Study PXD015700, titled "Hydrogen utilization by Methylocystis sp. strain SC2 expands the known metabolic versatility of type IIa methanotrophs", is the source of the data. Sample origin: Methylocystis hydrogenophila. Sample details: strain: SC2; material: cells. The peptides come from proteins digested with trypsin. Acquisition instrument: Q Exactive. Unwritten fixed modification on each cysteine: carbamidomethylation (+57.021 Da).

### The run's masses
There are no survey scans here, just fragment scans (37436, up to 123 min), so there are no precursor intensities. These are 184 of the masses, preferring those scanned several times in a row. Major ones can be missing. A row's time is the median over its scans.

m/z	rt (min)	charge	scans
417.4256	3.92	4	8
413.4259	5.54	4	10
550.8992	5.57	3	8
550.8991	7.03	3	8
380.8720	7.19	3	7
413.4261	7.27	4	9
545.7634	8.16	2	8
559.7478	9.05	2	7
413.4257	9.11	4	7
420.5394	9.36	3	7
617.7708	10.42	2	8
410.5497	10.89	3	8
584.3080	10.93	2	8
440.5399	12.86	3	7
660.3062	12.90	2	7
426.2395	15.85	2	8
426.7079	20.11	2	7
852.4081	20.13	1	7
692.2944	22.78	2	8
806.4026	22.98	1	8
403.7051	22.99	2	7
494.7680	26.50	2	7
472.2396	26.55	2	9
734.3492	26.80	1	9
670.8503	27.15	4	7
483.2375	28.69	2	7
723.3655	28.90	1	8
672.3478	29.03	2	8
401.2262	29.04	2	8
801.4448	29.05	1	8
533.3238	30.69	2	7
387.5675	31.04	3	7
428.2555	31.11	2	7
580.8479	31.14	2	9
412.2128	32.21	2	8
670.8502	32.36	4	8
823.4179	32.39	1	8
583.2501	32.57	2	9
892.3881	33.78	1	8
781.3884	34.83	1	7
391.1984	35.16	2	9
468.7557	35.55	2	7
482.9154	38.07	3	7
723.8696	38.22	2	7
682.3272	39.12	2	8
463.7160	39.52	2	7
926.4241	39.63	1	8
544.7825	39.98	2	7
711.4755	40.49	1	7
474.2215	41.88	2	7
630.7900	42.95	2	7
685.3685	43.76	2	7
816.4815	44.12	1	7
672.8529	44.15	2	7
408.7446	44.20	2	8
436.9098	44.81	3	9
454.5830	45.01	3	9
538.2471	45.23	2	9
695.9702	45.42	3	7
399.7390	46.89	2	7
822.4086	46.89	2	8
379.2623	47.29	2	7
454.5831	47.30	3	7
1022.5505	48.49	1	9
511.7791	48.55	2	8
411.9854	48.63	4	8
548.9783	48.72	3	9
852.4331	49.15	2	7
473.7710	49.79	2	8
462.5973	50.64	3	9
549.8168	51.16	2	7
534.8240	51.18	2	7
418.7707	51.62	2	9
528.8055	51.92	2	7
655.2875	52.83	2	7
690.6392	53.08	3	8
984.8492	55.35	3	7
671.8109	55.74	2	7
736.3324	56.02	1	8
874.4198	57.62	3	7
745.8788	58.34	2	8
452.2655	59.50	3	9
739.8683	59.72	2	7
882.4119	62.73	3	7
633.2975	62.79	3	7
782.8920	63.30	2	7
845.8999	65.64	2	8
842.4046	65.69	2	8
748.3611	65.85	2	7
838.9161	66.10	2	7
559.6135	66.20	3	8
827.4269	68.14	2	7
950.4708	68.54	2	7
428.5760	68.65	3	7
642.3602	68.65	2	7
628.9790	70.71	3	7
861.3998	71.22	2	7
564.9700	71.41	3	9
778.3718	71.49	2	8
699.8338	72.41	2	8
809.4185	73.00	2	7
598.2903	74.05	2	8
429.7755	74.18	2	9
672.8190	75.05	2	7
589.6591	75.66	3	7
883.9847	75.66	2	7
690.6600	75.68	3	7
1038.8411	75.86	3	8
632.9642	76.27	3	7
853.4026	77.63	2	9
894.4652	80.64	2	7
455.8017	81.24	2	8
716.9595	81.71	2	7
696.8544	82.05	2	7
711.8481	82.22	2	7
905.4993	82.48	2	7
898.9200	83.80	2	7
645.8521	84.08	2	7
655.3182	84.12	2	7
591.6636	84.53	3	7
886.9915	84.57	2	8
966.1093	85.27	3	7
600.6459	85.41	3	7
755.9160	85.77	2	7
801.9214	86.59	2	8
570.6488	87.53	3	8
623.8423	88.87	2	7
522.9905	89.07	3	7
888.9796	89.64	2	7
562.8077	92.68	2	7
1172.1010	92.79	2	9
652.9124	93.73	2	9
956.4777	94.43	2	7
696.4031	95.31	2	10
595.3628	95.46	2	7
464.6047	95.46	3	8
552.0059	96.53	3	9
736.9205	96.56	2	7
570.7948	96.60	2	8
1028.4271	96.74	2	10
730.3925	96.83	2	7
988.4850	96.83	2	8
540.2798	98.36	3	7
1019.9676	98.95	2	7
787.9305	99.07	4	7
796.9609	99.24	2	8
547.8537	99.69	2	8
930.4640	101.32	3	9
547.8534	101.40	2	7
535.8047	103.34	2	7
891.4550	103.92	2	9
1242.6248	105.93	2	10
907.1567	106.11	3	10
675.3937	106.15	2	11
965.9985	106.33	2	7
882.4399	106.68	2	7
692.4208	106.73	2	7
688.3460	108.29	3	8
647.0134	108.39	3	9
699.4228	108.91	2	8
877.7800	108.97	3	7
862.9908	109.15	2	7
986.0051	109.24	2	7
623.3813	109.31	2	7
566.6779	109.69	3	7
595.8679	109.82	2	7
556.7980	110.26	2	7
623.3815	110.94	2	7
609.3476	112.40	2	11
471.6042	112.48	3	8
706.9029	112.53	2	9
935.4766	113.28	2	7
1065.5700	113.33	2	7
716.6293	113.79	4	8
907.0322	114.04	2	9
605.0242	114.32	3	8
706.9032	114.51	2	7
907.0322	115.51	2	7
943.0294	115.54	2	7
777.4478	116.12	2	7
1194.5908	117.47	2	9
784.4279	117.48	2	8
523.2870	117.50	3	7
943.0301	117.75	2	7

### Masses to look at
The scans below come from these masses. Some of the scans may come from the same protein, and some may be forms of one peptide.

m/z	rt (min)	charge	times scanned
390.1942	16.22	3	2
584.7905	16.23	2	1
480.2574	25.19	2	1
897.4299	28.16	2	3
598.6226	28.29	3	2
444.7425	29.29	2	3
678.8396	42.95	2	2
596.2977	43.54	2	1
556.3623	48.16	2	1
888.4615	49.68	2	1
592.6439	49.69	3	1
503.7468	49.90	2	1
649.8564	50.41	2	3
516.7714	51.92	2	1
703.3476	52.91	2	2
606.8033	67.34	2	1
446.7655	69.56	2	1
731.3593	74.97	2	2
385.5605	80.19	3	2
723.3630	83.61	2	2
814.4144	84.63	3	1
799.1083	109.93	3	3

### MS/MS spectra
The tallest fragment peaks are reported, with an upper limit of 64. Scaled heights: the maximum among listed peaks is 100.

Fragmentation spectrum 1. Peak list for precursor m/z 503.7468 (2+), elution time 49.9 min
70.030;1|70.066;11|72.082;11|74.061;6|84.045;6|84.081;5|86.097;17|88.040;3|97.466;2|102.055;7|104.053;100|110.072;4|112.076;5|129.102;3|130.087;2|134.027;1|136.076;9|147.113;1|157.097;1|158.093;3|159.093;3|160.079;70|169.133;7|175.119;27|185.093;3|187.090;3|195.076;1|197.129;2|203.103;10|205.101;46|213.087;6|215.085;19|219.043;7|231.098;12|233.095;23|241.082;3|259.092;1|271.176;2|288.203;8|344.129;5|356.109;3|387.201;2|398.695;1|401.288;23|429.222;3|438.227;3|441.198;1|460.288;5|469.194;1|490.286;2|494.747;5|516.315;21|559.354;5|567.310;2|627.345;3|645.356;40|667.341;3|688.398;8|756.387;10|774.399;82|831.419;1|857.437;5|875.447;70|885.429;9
Peaks accounted for:
175.119 y1
288.203 y2
401.288 y3
516.315 y4
645.356 y5
774.399 y6
875.447 y7
438.227 y7++
233.095 b2
158.093 y1-NH3
271.176 y2-NH3
627.345 y5-H2O
756.387 y6-H2O
857.437 y7-H2O
429.222 y7-H2O++
215.085 b2-H2O
344.129 b3-H2O
205.101 a2
494.747 prec-H2O++
203.103 internal TE-CO
213.087 internal TE-H2O
231.098 internal TE
241.082 internal EE-H2O
259.092 internal EE
74.061 immonium T
84.045 immonium E-H2O
86.097 immonium L/I
88.040 immonium D
102.055 immonium E
104.053 immonium M
Putative peptide: MTEEDLLR
Assignment confidence: 99%
Close rivals: none in contention

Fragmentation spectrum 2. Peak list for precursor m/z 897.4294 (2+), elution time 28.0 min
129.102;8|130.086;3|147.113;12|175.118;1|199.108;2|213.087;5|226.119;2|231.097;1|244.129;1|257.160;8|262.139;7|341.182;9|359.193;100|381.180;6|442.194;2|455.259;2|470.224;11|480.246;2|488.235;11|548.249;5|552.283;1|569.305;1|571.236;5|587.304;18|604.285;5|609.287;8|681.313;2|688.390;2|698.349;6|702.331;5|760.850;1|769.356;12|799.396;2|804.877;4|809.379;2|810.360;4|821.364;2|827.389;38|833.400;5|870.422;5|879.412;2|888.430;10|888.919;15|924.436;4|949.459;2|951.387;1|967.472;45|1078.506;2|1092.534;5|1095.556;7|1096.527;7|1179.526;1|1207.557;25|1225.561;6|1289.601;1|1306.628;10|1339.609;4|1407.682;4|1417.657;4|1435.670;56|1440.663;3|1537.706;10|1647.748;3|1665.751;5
Peaks accounted for:
147.113 y1
262.139 y2
359.193 y3
488.235 y4
587.304 y5
702.331 y6
870.422 y8
967.472 y9
1096.527 y10
1225.561 y11
1339.609 y12
1440.663 y13
1537.706 y14
769.356 y14++
804.877 y15++
1665.751 y16
257.160 b3
455.259 b5
569.305 b6
698.349 b7
827.389 b8
924.436 b9
1092.534 b11
1207.557 b12
604.285 b12++
1306.628 b13
1435.670 b14
1647.748 b16
129.102 y1-H2O
130.086 y1-NH3
244.129 y2-H2O
341.182 y3-H2O
470.224 y4-H2O
949.459 y9-H2O
1078.506 y10-H2O
760.850 y14-NH3++
552.283 b6-NH3
681.313 b7-NH3
809.379 b8-H2O
810.360 b8-NH3
1289.601 b13-NH3
1417.657 b14-H2O
799.396 a8
1407.682 a14
888.430 prec-H2O++
888.919 prec-NH3++
199.108 internal PT
213.087 internal PD
226.119 internal GAP
381.180 internal PPAD
442.194 internal PTNE
480.246 internal PPADV
571.236 internal PTNEE
609.287 internal PPADVE
Putative peptide: KGAPTNEEPPADVEPDK
Assignment confidence: 99%
Close rivals: none in contention

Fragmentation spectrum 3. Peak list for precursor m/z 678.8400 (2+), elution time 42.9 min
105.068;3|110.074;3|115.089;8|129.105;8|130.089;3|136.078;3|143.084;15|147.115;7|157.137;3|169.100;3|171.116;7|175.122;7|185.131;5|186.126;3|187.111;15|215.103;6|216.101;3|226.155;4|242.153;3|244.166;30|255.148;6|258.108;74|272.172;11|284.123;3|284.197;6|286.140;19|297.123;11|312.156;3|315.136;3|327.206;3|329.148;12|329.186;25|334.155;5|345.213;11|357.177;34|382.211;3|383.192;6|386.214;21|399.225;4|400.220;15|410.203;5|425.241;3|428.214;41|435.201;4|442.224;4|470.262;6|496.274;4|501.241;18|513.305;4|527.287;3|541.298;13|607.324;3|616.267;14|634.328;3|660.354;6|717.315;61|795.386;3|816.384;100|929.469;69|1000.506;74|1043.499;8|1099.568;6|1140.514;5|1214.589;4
Peaks accounted for:
272.172 y2
386.214 y3
501.241 y4
616.267 y5
717.315 y6
816.384 y7
929.469 y8
1000.506 y9
1099.568 y10
143.084 b2
258.108 b3
357.177 b4
428.214 b5
541.298 b6
255.148 y2-NH3
410.203 b5-H2O
400.220 a5
513.305 a6
215.103 internal DV
284.197 internal VAI
286.140 internal ADV
399.225 internal DVAI
Putative peptide: AADVAIVTDDNPR
Assignment confidence: 99%
Close rivals: none in contention

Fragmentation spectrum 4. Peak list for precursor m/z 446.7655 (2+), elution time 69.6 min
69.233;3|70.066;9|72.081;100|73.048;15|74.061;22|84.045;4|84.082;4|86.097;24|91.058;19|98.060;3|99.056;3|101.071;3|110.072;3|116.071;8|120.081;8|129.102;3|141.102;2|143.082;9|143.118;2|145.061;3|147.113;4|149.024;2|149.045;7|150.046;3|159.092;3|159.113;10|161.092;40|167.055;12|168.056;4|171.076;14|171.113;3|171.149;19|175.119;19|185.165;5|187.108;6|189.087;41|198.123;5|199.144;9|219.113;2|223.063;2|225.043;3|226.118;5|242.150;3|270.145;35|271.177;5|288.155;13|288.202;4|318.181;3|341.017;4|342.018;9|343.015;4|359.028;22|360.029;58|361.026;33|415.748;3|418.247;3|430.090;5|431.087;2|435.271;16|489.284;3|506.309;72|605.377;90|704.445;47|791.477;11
Peaks accounted for:
175.119 y1
288.202 y2
435.271 y3
506.309 y4
605.377 y5
704.445 y6
791.477 y7
189.087 b2
288.155 b3
271.177 y2-NH3
418.247 y3-NH3
489.284 y4-NH3
171.076 b2-H2O
270.145 b3-H2O
74.061 a1
161.092 a2
143.118 internal VA-CO
159.113 internal SV-CO
171.113 internal VA
171.149 internal VV-CO
187.108 internal SV
199.144 internal VV
219.113 internal AF
318.181 internal VAF
72.081 immonium V
86.097 immonium L/I
120.081 immonium F
Putative peptide: TSVVAFLR
Assignment confidence: 99%
Close rivals: none in contention

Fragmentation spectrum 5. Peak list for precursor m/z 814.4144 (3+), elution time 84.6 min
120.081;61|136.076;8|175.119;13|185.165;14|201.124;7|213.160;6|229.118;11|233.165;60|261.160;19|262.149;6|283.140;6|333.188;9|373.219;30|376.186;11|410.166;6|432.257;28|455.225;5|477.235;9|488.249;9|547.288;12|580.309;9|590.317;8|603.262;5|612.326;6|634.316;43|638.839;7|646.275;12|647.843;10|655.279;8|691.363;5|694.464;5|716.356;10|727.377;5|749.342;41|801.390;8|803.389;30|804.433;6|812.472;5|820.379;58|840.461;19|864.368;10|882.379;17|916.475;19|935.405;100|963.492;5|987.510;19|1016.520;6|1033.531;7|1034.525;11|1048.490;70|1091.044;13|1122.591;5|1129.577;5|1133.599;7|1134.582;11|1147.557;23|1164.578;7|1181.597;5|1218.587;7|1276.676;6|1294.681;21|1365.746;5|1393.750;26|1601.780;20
Peaks accounted for:
175.119 y1
262.149 y2
333.188 y3
432.257 y4
547.288 y5
634.316 y6
749.342 y7
820.379 y8
935.405 y9
1048.490 y10
1147.557 y11
1218.587 y12
1601.780 y16
801.390 y16++
1033.531 y20++
1091.044 y21++
1164.578 y22++
261.160 b2
376.186 b3
477.235 b4
590.317 b5
840.461 b7
1122.591 b10
612.326 b11++
1294.681 b12
647.843 b12++
1393.750 b13
1276.676 b12-H2O
638.839 b12-H2O++
233.165 a2
1365.746 a13
185.165 internal VI-CO
201.124 internal ID-CO
213.160 internal VI
229.118 internal ID
283.140 internal PGQ
455.225 internal PGQTA
120.081 immonium F
Putative peptide: LFDTLLHPGQTAVIDADSDVASR
Assignment confidence: 99%
Close rivals: none in contention

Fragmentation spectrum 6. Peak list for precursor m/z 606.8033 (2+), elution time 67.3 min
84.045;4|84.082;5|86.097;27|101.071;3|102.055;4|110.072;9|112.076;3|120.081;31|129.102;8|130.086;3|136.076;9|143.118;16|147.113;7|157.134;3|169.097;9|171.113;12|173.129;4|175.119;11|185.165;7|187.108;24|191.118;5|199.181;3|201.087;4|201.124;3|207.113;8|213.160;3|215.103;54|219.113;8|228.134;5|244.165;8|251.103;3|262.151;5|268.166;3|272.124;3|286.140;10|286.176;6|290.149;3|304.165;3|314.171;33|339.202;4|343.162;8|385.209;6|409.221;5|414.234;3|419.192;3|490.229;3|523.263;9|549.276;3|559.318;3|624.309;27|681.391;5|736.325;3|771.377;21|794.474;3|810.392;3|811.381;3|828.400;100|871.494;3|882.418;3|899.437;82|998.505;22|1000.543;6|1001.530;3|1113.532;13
Peaks accounted for:
175.119 y1
262.151 y2
409.221 y3
523.263 y4
624.309 y5
771.377 y6
828.400 y7
899.437 y8
998.505 y9
1113.532 y10
215.103 b2
314.171 b3
385.209 b4
810.392 y7-H2O
811.381 y7-NH3
882.418 y8-NH3
187.108 a2
286.176 a3
143.118 internal VA-CO
171.113 internal VA
228.134 internal VAG
286.140 internal DVA
343.162 internal DVAG
120.081 immonium F
Putative peptide: VDVAGFTNFSR
Assignment confidence: 99%
Close rivals: none in contention

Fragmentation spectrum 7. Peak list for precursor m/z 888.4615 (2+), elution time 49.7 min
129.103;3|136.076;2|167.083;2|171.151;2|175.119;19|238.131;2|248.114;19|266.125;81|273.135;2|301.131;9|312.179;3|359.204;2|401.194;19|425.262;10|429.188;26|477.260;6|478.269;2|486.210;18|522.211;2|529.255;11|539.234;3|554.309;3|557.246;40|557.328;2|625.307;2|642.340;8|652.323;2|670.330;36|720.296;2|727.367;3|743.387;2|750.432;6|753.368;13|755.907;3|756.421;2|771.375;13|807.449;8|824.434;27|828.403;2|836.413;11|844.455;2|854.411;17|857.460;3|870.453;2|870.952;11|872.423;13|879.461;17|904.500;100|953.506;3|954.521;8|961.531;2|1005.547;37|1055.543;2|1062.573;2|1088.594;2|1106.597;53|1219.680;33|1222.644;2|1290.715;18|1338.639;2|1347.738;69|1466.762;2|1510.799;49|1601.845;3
Peaks accounted for:
175.119 y1
312.179 y2
425.262 y3
554.309 y4
750.432 y6
807.449 y7
904.500 y8
1005.547 y9
1106.597 y10
1219.680 y11
1290.715 y12
1347.738 y13
1510.799 y14
755.907 y14++
824.434 y15++
266.125 b3
429.188 b4
486.210 b5
557.246 b6
670.330 b7
771.375 b8
872.423 b9
1088.594 y10-H2O
248.114 b3-H2O
539.234 b6-H2O
652.323 b7-H2O
753.368 b8-H2O
854.411 b9-H2O
238.131 a3
401.194 a4
529.255 a6
642.340 a7
743.387 a8
879.461 prec-H2O++
273.135 internal HY-CO
301.131 internal HY
136.076 immonium Y
Putative peptide: GAHYGALTTPGPVELHR
Assignment confidence: 99%
Close rivals: none in contention

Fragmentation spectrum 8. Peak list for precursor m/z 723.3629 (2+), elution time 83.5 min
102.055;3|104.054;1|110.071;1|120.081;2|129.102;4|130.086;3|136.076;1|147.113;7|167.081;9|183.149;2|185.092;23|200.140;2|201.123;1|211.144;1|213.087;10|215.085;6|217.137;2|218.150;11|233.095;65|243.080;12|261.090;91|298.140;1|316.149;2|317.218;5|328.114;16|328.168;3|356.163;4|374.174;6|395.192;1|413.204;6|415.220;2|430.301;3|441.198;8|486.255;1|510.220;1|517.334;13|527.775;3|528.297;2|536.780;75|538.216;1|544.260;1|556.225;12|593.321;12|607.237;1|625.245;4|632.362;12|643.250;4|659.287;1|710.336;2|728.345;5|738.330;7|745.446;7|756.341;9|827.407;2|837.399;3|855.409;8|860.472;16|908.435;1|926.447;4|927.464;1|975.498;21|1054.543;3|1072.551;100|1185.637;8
Peaks accounted for:
147.113 y1
218.150 y2
317.218 y3
430.301 y4
517.334 y5
632.362 y6
745.446 y7
860.472 y8
975.498 y9
1072.551 y10
536.780 y10++
1185.637 y11
593.321 y11++
261.090 b2
374.174 b3
129.102 y1-H2O
130.086 y1-NH3
200.140 y2-H2O
201.123 y2-NH3
1054.543 y10-H2O
527.775 y10-H2O++
243.080 b2-H2O
356.163 b3-H2O
102.055 a1
233.095 a2
183.149 internal LP-CO
185.092 internal PD-CO
211.144 internal LP
213.087 internal PD
298.140 internal IDS-H2O
316.149 internal IDS
328.114 internal PDD
415.220 internal DSLV
441.198 internal LPDD
556.225 internal PDDID
104.054 immonium M
Putative peptide: EMLPDDIDSLVAK
Assignment confidence: 99%
Close rivals: none in contention

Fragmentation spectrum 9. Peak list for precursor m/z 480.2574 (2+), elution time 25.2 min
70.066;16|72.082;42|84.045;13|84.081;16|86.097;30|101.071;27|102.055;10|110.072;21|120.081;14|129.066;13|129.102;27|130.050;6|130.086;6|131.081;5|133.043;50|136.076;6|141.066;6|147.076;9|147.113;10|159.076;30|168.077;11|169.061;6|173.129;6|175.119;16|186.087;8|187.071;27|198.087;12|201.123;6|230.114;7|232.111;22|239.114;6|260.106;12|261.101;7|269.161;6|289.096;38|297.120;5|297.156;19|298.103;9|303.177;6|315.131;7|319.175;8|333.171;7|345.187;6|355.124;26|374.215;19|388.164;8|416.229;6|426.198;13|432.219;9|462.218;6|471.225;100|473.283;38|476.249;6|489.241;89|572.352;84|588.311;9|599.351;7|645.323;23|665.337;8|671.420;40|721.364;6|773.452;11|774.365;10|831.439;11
Peaks accounted for:
175.119 y1
303.177 y2
374.215 y3
473.283 y4
572.352 y5
671.420 y6
416.229 y7++
129.066 b2
289.096 b3
388.164 b4
101.071 a2
261.101 a3
72.082 immonium V
84.045 immonium Q-NH3
133.043 immonium C(cam)
Putative peptide: GACVVVAQR
Assignment confidence: 99%
Close rivals: none in contention

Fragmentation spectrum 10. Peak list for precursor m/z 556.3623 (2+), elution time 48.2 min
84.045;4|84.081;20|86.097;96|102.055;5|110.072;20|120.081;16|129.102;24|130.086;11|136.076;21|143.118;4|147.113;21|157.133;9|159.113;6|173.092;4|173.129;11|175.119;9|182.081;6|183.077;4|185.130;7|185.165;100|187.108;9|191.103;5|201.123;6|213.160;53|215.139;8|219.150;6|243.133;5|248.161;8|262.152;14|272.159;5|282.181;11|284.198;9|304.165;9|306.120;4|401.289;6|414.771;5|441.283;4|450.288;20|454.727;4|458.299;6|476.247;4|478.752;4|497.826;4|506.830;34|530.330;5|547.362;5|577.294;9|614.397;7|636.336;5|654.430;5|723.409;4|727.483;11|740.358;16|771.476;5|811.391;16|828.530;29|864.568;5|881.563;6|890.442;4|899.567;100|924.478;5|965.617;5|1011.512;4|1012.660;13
Peaks accounted for:
147.113 y1
248.161 y2
458.299 y4
614.397 y5
727.483 y6
828.530 y7
414.771 y7++
899.567 y8
450.288 y8++
1012.660 y9
506.830 y9++
213.160 b2
284.198 b3
654.430 b6
864.568 b8
965.617 b9
129.102 y1-H2O
130.086 y1-NH3
881.563 y8-H2O
441.283 y8-H2O++
497.826 y9-H2O++
185.165 a2
547.362 prec-H2O++
157.133 internal LA-CO
173.092 internal AT
185.130 internal LA
215.139 internal TL
84.081 immonium K-NH3
86.097 immonium L/I
Putative peptide: VLATLRPLTK
Assignment confidence: 99%
Close rivals: none in contention
Another precursor seems to contribute: VSLAYTVDSR (2+, m/z 555.79): y1 175.119, b2 187.108, y2 262.152, y4 476.247, y5 577.294, y6 740.358, y7 811.391, y8 924.478, y9 1011.512

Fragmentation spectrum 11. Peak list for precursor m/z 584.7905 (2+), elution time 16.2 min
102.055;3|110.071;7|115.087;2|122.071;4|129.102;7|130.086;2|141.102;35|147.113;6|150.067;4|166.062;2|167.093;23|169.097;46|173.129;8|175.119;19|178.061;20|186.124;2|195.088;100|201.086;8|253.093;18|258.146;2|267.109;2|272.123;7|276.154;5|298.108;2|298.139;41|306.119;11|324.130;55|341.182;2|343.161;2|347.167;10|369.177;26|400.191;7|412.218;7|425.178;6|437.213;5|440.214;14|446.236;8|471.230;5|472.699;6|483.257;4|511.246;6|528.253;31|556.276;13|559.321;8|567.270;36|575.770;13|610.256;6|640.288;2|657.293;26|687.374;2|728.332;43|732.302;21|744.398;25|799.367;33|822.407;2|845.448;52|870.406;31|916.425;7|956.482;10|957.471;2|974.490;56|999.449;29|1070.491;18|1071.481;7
Peaks accounted for:
175.119 y1
347.167 y3
446.236 y4
559.321 y5
687.374 y6
744.398 y7
845.448 y8
974.490 y9
556.276 y10++
195.088 b2
324.130 b3
425.178 b4
610.256 b6
822.407 b8
440.214 b9++
956.482 y9-H2O
957.471 y9-NH3
306.119 b3-H2O
167.093 a2
267.109 internal HE
272.123 internal VGD
102.055 immonium E
110.071 immonium H
Putative peptide: GHETGQIVGDR
Assignment confidence: 99%
Close rivals: none in contention

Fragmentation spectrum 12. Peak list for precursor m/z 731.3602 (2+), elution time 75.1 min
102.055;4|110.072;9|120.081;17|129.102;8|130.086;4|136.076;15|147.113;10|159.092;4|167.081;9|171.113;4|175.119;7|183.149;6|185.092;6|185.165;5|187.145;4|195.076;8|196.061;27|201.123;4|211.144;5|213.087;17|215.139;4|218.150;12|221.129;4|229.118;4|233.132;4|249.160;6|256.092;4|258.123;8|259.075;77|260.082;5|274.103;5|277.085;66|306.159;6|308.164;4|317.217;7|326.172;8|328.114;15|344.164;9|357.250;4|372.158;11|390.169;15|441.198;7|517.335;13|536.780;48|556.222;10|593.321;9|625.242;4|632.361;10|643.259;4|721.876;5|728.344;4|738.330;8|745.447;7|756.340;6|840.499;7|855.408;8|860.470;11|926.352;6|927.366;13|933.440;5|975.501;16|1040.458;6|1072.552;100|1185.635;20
Relative to scan 8, the neutral mass is about 15.99 Da heavier. The peaks in common include scan 8's y6, y7, y8, y9, y10, y10++, y11 and y11++. Moved by the same mass: scan 8's b2 to 277.085, b3 to 390.169.
Peaks accounted for:
147.113 y1
218.150 y2
317.217 y3
517.335 y5
632.361 y6
745.447 y7
860.470 y8
975.501 y9
1072.552 y10
536.780 y10++
1185.635 y11
593.321 y11++
277.085 b2
390.169 b3
129.102 y1-H2O
130.086 y1-NH3
201.123 y2-NH3
213.087 b2-CH4SO
259.075 b2-H2O
326.172 b3-CH4SO
372.158 b3-H2O
102.055 a1
171.113 internal VA
183.149 internal LP-CO
211.144 internal LP
229.118 internal DI
328.114 internal PDD
441.198 internal LPDD
556.222 internal PDDID
643.259 internal PDDIDS
Putative peptide: EM[Oxidation]LPDDIDSLVAK
Assignment confidence: 99%
Close rivals: none in contention

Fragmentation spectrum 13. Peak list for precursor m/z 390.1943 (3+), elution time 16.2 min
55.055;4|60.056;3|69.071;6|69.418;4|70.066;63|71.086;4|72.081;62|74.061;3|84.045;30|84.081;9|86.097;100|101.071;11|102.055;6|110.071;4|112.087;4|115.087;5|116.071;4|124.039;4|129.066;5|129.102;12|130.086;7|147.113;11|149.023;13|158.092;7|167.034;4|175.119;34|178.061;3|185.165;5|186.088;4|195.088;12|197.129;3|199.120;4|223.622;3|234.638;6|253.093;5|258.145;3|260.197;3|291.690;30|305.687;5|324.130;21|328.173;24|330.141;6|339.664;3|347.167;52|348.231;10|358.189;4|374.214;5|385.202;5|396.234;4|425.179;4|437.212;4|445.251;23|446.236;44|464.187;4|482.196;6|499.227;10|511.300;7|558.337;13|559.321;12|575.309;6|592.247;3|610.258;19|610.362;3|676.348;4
Same neutral mass as scan 11, in a different charge state and at about the same time. Shared peaks include that scan's b2, b3, b4, b6, y1, y3, y4 and y5.
Peaks accounted for:
175.119 y1
347.167 y3
446.236 y4
223.622 y4++
559.321 y5
195.088 b2
324.130 b3
425.179 b4
482.196 b5
610.258 b6
158.092 y1-NH3
330.141 y3-NH3
464.187 b5-H2O
592.247 b6-H2O
186.088 internal GQ
72.081 immonium V
74.061 immonium T
84.045 immonium E-H2O
86.097 immonium L/I
101.071 immonium Q
102.055 immonium E
110.071 immonium H
112.087 immonium R-NH3
Putative peptide: GHETGQIVGDR
Assignment confidence: 99%
Close rivals: none in contention

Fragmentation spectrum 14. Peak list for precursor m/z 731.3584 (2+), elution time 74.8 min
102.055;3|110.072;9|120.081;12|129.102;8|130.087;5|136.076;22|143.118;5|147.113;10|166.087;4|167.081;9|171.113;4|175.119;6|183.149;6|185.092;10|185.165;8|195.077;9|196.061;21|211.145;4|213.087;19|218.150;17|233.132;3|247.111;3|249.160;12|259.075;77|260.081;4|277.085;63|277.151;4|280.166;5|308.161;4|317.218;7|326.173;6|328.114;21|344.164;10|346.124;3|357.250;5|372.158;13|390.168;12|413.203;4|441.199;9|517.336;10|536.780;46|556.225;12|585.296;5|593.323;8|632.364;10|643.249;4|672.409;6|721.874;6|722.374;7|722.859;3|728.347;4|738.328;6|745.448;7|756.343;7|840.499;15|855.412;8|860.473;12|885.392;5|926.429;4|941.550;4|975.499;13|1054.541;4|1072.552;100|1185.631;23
The same precursor as scan 12 and at about the same time. Shared peaks include that scan's y6, y7, y8, y9, y10, y10++, y11 and y11++.
Peaks accounted for:
147.113 y1
218.150 y2
317.218 y3
517.336 y5
632.364 y6
745.448 y7
860.473 y8
975.499 y9
1072.552 y10
536.780 y10++
1185.631 y11
593.323 y11++
277.085 b2
390.168 b3
129.102 y1-H2O
130.087 y1-NH3
1054.541 y10-H2O
213.087 b2-CH4SO
259.075 b2-H2O
326.173 b3-CH4SO
372.158 b3-H2O
102.055 a1
143.118 internal VA-CO
171.113 internal VA
183.149 internal LP-CO
211.145 internal LP
328.114 internal PDD
441.199 internal LPDD
556.225 internal PDDID
Putative peptide: EM[Oxidation]LPDDIDSLVAK
Assignment confidence: 99%
Close rivals: none in contention

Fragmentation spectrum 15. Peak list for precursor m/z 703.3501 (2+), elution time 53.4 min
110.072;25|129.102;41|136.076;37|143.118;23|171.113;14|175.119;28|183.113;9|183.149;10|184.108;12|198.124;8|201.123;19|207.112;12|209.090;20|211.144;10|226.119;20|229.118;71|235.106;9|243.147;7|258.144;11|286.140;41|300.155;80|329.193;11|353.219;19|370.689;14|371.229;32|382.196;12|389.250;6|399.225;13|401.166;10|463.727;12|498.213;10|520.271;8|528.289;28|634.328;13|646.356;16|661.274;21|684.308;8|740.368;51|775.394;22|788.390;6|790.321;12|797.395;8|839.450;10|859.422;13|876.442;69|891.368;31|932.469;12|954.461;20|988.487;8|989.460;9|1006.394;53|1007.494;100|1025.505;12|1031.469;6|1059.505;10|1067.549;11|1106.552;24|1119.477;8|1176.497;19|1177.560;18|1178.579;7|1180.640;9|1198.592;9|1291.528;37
Peaks accounted for:
175.119 y1
389.250 y3
646.356 y5
775.394 y6
876.442 y7
1106.552 y9
229.118 b2
300.155 b3
399.225 b4
859.422 y7-NH3
201.123 a2
371.229 a4
286.140 internal DAV
Putative peptide: LDAVMTEQETLR
Assignment confidence: 99%
Close rivals: none in contention
Another precursor seems to contribute: NKPNATHYLIDVPDAQPGR (3+, m/z 702.69): b2 243.147, y3 329.193, y5 528.289, y7 740.368, y9 954.461, y10 1067.549, y11 1180.640

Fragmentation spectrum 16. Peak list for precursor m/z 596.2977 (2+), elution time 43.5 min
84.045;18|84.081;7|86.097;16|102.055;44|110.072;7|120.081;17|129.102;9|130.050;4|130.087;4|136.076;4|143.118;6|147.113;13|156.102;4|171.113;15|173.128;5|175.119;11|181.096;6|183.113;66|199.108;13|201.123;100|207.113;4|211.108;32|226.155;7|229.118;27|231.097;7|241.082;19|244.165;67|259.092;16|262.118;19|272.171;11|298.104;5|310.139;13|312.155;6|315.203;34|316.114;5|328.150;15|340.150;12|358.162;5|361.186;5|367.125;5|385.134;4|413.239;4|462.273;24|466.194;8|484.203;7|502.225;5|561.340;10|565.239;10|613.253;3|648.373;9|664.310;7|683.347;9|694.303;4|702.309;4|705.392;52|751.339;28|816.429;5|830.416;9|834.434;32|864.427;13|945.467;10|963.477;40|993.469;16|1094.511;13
Peaks accounted for:
147.113 y1
244.165 y2
315.203 y3
462.273 y4
561.340 y5
648.373 y6
705.392 y7
834.434 y8
963.477 y9
229.118 b2
358.162 b3
129.102 y1-H2O
130.087 y1-NH3
226.155 y2-H2O
816.429 y8-H2O
945.467 y9-H2O
211.108 b2-H2O
340.150 b3-H2O
102.055 a1
201.123 a2
231.097 internal EE-CO
241.082 internal EE-H2O
259.092 internal EE
298.104 internal EEG-H2O
316.114 internal EEG
84.045 immonium E-H2O
84.081 immonium K-NH3
120.081 immonium F
Putative peptide: EVEEGSVFAPK
Assignment confidence: 99%
Close rivals: none in contention

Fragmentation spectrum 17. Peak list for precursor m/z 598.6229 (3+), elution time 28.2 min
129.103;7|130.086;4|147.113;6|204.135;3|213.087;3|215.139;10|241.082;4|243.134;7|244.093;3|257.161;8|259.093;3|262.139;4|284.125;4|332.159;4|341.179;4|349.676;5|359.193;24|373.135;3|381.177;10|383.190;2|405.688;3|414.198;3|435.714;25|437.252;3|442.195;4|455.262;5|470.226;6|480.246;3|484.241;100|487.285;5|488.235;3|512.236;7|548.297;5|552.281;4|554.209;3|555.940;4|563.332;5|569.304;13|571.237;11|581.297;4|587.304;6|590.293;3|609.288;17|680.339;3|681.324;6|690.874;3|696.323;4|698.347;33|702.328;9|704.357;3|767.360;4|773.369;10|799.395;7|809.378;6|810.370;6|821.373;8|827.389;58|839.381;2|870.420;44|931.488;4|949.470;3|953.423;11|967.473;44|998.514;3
The same neutral mass as scan 2, at another charge and at about the same time. The peaks in common include that scan's y1, y2, y3, y4, y5, y6, y8 and y9.
Peaks accounted for:
147.113 y1
262.139 y2
359.193 y3
488.235 y4
587.304 y5
702.328 y6
773.369 y7
870.420 y8
435.714 y8++
967.473 y9
484.241 y9++
257.161 b3
455.262 b5
569.304 b6
698.347 b7
349.676 b7++
827.389 b8
414.198 b8++
129.103 y1-H2O
130.086 y1-NH3
341.179 y3-H2O
470.226 y4-H2O
949.470 y9-H2O
437.252 b5-H2O
552.281 b6-NH3
680.339 b7-H2O
681.324 b7-NH3
809.378 b8-H2O
810.370 b8-NH3
405.688 b8-NH3++
799.395 a8
213.087 internal PD
241.082 internal EE-H2O
244.093 internal NE
259.093 internal EE
284.125 internal PAD
373.135 internal NEE
381.177 internal PPAD
383.190 internal PADV
442.195 internal PTNE
480.246 internal PPADV
512.236 internal PADVE
571.237 internal PTNEE
609.288 internal PPADVE
Putative peptide: KGAPTNEEPPADVEPDK
Assignment confidence: 99%
Close rivals: none in contention

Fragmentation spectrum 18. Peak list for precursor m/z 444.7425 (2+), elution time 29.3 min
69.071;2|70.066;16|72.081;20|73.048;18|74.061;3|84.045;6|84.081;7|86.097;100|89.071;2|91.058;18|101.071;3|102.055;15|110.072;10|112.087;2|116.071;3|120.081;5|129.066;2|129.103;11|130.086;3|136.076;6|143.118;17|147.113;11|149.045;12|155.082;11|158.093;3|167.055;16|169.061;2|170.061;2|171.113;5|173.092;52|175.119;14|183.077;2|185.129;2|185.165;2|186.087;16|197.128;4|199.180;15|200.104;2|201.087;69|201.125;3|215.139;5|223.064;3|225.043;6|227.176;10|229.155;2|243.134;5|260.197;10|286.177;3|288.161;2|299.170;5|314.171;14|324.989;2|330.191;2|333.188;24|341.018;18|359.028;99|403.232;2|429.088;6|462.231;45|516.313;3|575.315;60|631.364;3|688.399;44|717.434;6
Peaks accounted for:
175.119 y1
333.188 y3
462.231 y4
575.315 y5
288.161 y5++
688.399 y6
201.087 b2
314.171 b3
158.093 y1-NH3
183.077 b2-H2O
173.092 a2
286.177 a3
199.180 internal IL-CO
215.139 internal EI-CO
227.176 internal IL
243.134 internal EI
74.061 immonium T
84.045 immonium E-H2O
86.097 immonium L/I
102.055 immonium E
112.087 immonium R-NH3
Putative peptide: AEILEGTR
Assignment confidence: 98%
Close rivals: none in contention

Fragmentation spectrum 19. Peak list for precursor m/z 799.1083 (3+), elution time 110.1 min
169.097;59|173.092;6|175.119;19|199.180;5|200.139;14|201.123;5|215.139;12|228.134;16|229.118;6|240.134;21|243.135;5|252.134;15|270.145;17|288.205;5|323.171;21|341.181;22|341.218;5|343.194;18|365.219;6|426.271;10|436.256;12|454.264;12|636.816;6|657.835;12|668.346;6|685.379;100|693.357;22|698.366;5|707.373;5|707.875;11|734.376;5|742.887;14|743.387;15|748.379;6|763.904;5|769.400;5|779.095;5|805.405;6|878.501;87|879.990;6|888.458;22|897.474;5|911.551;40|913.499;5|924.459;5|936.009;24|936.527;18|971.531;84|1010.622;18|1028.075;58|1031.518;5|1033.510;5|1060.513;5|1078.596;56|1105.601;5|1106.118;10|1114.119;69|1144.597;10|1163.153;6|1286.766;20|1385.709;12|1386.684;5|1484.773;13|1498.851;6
Peaks accounted for: no assignments
Putative peptide: no reliable match

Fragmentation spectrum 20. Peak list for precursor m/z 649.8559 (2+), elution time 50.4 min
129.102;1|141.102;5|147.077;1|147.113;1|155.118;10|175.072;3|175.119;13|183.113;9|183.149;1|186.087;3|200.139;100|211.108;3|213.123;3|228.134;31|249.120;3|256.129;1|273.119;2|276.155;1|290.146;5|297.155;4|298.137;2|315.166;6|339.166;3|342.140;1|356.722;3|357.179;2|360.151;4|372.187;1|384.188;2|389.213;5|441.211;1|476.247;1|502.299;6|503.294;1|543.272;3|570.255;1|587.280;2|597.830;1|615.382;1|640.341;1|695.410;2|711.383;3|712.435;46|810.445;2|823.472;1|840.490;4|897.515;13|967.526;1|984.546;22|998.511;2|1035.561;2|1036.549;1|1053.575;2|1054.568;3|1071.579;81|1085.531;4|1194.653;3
Peaks accounted for:
175.119 y1
290.146 y2
389.213 y3
502.299 y4
615.382 y5
712.435 y6
356.722 y6++
840.490 y7
897.515 y8
984.546 y9
1071.579 y10
228.134 b2
315.166 b3
587.280 b6
273.119 y2-NH3
372.187 y3-NH3
695.410 y6-NH3
823.472 y7-NH3
967.526 y9-NH3
1053.575 y10-H2O
211.108 b2-NH3
297.155 b3-H2O
298.137 b3-NH3
384.188 b4-H2O
441.211 b5-H2O
570.255 b6-NH3
200.139 a2
147.077 internal SS-CO
175.072 internal SS
186.087 internal GQ
360.151 internal SSGQ
Putative peptide: NISSGQPILVDR
Assignment confidence: 99%
Close rivals: none in contention

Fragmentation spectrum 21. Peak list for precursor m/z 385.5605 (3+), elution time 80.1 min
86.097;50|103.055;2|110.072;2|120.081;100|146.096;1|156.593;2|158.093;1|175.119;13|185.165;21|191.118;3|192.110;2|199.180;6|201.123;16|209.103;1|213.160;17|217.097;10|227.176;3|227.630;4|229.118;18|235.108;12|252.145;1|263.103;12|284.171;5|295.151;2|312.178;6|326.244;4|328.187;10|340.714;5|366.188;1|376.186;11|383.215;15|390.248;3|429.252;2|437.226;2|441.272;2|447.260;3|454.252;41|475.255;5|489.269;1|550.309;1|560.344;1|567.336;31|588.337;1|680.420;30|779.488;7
Peaks accounted for:
175.119 y1
312.178 y2
156.593 y2++
383.215 y3
192.110 y3++
454.252 y4
227.630 y4++
567.336 y5
284.171 y5++
680.420 y6
340.714 y6++
779.488 y7
390.248 y7++
263.103 b2
376.186 b3
475.255 b4
588.337 b5
158.093 y1-NH3
295.151 y2-NH3
366.188 y3-NH3
437.226 y4-NH3
550.309 y5-NH3
235.108 a2
447.260 a4
560.344 a5
185.165 internal LV-CO
199.180 internal LL-CO
201.123 internal DL-CO
209.103 internal AH
213.160 internal LV
227.176 internal LL
229.118 internal DL
326.244 internal LVL
328.187 internal DLV
441.272 internal DLVL
86.097 immonium L/I
110.072 immonium H
120.081 immonium F
Putative peptide: FDLVLLAAHR
Assignment confidence: 99%
Close rivals: none in contention

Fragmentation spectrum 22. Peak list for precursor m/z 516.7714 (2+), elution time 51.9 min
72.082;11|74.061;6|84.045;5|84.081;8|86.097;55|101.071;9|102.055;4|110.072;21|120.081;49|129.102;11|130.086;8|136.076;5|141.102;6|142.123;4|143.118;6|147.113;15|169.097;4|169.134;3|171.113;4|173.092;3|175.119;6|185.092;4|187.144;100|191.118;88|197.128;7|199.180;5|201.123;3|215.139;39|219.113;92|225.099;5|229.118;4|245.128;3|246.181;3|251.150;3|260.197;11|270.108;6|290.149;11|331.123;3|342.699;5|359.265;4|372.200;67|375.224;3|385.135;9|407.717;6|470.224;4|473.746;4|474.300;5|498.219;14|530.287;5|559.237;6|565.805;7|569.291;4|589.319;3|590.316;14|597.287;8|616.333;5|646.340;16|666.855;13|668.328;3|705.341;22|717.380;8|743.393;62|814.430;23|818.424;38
Peaks accounted for:
147.113 y1
246.181 y2
359.265 y3
589.319 y5
646.340 y6
743.393 y7
372.200 y7++
814.430 y8
407.717 y8++
219.113 b2
290.149 b3
129.102 y1-H2O
130.086 y1-NH3
191.118 a2
141.102 internal AP-CO
169.097 internal AP
201.123 internal DL-CO
229.118 internal DL
270.108 internal PGD
385.135 internal PGDD
498.219 internal PGDDL
597.287 internal PGDDLV
72.082 immonium V
84.081 immonium K-NH3
86.097 immonium L/I
120.081 immonium F
Putative peptide: AFAPGDDLVK
Assignment confidence: 99%
Close rivals: none in contention
Another precursor seems to contribute: TLLDGSADLK (2+, m/z 516.78): b2 215.139, y2 260.197, y3 375.224, y6 590.316, y7 705.341, y8 818.424

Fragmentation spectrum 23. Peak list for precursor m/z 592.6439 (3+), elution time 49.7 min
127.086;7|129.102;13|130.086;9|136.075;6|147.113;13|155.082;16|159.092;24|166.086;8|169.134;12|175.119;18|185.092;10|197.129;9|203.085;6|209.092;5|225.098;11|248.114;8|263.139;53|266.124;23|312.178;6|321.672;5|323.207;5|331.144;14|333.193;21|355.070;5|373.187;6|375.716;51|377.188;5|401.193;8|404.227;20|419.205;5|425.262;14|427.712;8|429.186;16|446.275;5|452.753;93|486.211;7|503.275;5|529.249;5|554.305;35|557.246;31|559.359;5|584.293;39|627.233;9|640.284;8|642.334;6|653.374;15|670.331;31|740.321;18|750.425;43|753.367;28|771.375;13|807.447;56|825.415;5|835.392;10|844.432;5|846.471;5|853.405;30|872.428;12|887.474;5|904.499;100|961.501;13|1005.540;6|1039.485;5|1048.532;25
Same neutral mass as scan 7, in a different charge state and at about the same time. Shared peaks include that scan's y1, y2, y3, y4, y6, y7, y8 and y9.
Peaks accounted for:
175.119 y1
312.178 y2
425.262 y3
554.305 y4
653.374 y5
750.425 y6
375.716 y6++
807.447 y7
404.227 y7++
904.499 y8
452.753 y8++
1005.540 y9
503.275 y9++
266.124 b3
429.186 b4
486.211 b5
557.246 b6
670.331 b7
771.375 b8
872.428 b9
887.474 y8-NH3
248.114 b3-H2O
753.367 b8-H2O
377.188 b8-H2O++
427.712 b9-H2O++
401.193 a4
529.249 a6
642.334 a7
844.432 a9
127.086 internal PG-CO
155.082 internal PG
169.134 internal PV-CO
197.129 internal PV
136.075 immonium Y
Putative peptide: GAHYGALTTPGPVELHR
Assignment confidence: 99%
Close rivals: none in contention
Another precursor seems to contribute: HSDTGELLWK (2+, m/z 593.30): y1 147.113, b2 225.098, y2 333.193, y3 446.275, y4 559.359, b6 627.233, b7 740.321, y7 846.471, b8 853.405, y8 961.501, b9 1039.485, y9 1048.532

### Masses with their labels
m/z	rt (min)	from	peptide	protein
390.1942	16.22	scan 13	GHETGQIVGDR	a variant or close relative of murE
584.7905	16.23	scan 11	GHETGQIVGDR	a variant or close relative of murE
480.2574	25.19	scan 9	GACVVVAQR	murE
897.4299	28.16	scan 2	KGAPTNEEPPADVEPDK	CvpA family protein (A0ABX6EE69)
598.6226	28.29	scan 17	KGAPTNEEPPADVEPDK	CvpA family protein (A0ABX6EE69)
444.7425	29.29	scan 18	AEILEGTR	murE
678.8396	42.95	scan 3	AADVAIVTDDNPR	murE
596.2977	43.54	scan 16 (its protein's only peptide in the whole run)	EVEEGSVFAPK	hisI (rests on one peptide)
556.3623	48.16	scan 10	VLATLRPLTK	murE
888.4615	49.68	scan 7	GAHYGALTTPGPVELHR	murE
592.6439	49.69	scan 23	GAHYGALTTPGPVELHR	murE
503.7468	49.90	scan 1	MTEEDLLR	rpoZ
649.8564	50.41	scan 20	NISSGQPILVDR	rpoZ
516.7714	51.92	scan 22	AFAPGDDLVK	a variant or close relative of 5-formyltetrahydrofolate cyclo-ligase (A0ABX6EE26)
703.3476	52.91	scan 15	LDAVMTEQETLR	5-formyltetrahydrofolate cyclo-ligase (A0ABX6EE26)
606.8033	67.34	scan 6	VDVAGFTNFSR	murE
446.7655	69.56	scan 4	TSVVAFLR	murE
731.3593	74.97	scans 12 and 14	EM[Oxidation]LPDDIDSLVAK	CvpA family protein (A0ABX6EE69)
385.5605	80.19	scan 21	FDLVLLAAHR	rpoZ
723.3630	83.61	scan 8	EMLPDDIDSLVAK	CvpA family protein (A0ABX6EE69)
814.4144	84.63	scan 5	LFDTLLHPGQTAVIDADSDVASR	murE
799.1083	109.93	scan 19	no label	-

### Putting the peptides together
- Scans 1, 20 and 21: 3 peptides of DNA-directed RNA polymerase subunit omega (rpoZ, A0A3G8M6T9, Methylocystis rosea). These scans cover residues 17-26, 29-40 and 105-112 of its 128 residues.
- Scans 2, 8, 12, 14 and 17: 2 peptides of CvpA family protein (F7D13_02785, A0ABX6EE69, Methylocystis rosea). These scans cover residues 153-165 and 170-186 of its 211 residues.
- Scans 3, 4, 5, 6, 7, 9, 10, 11, 13, 18 and 23: 9 peptides of UDP-N-acetylmuramoyl-L-alanyl-D-glutamate--2,6-diaminopimelate ligase (murE, A0A3G8M4P9, Methylocystis rosea) or of its close relatives.
- Scans 15 and 22: 2 peptides of 5-formyltetrahydrofolate cyclo-ligase (F7D13_02100, A0ABX6EE26, Methylocystis rosea) or of its close relatives.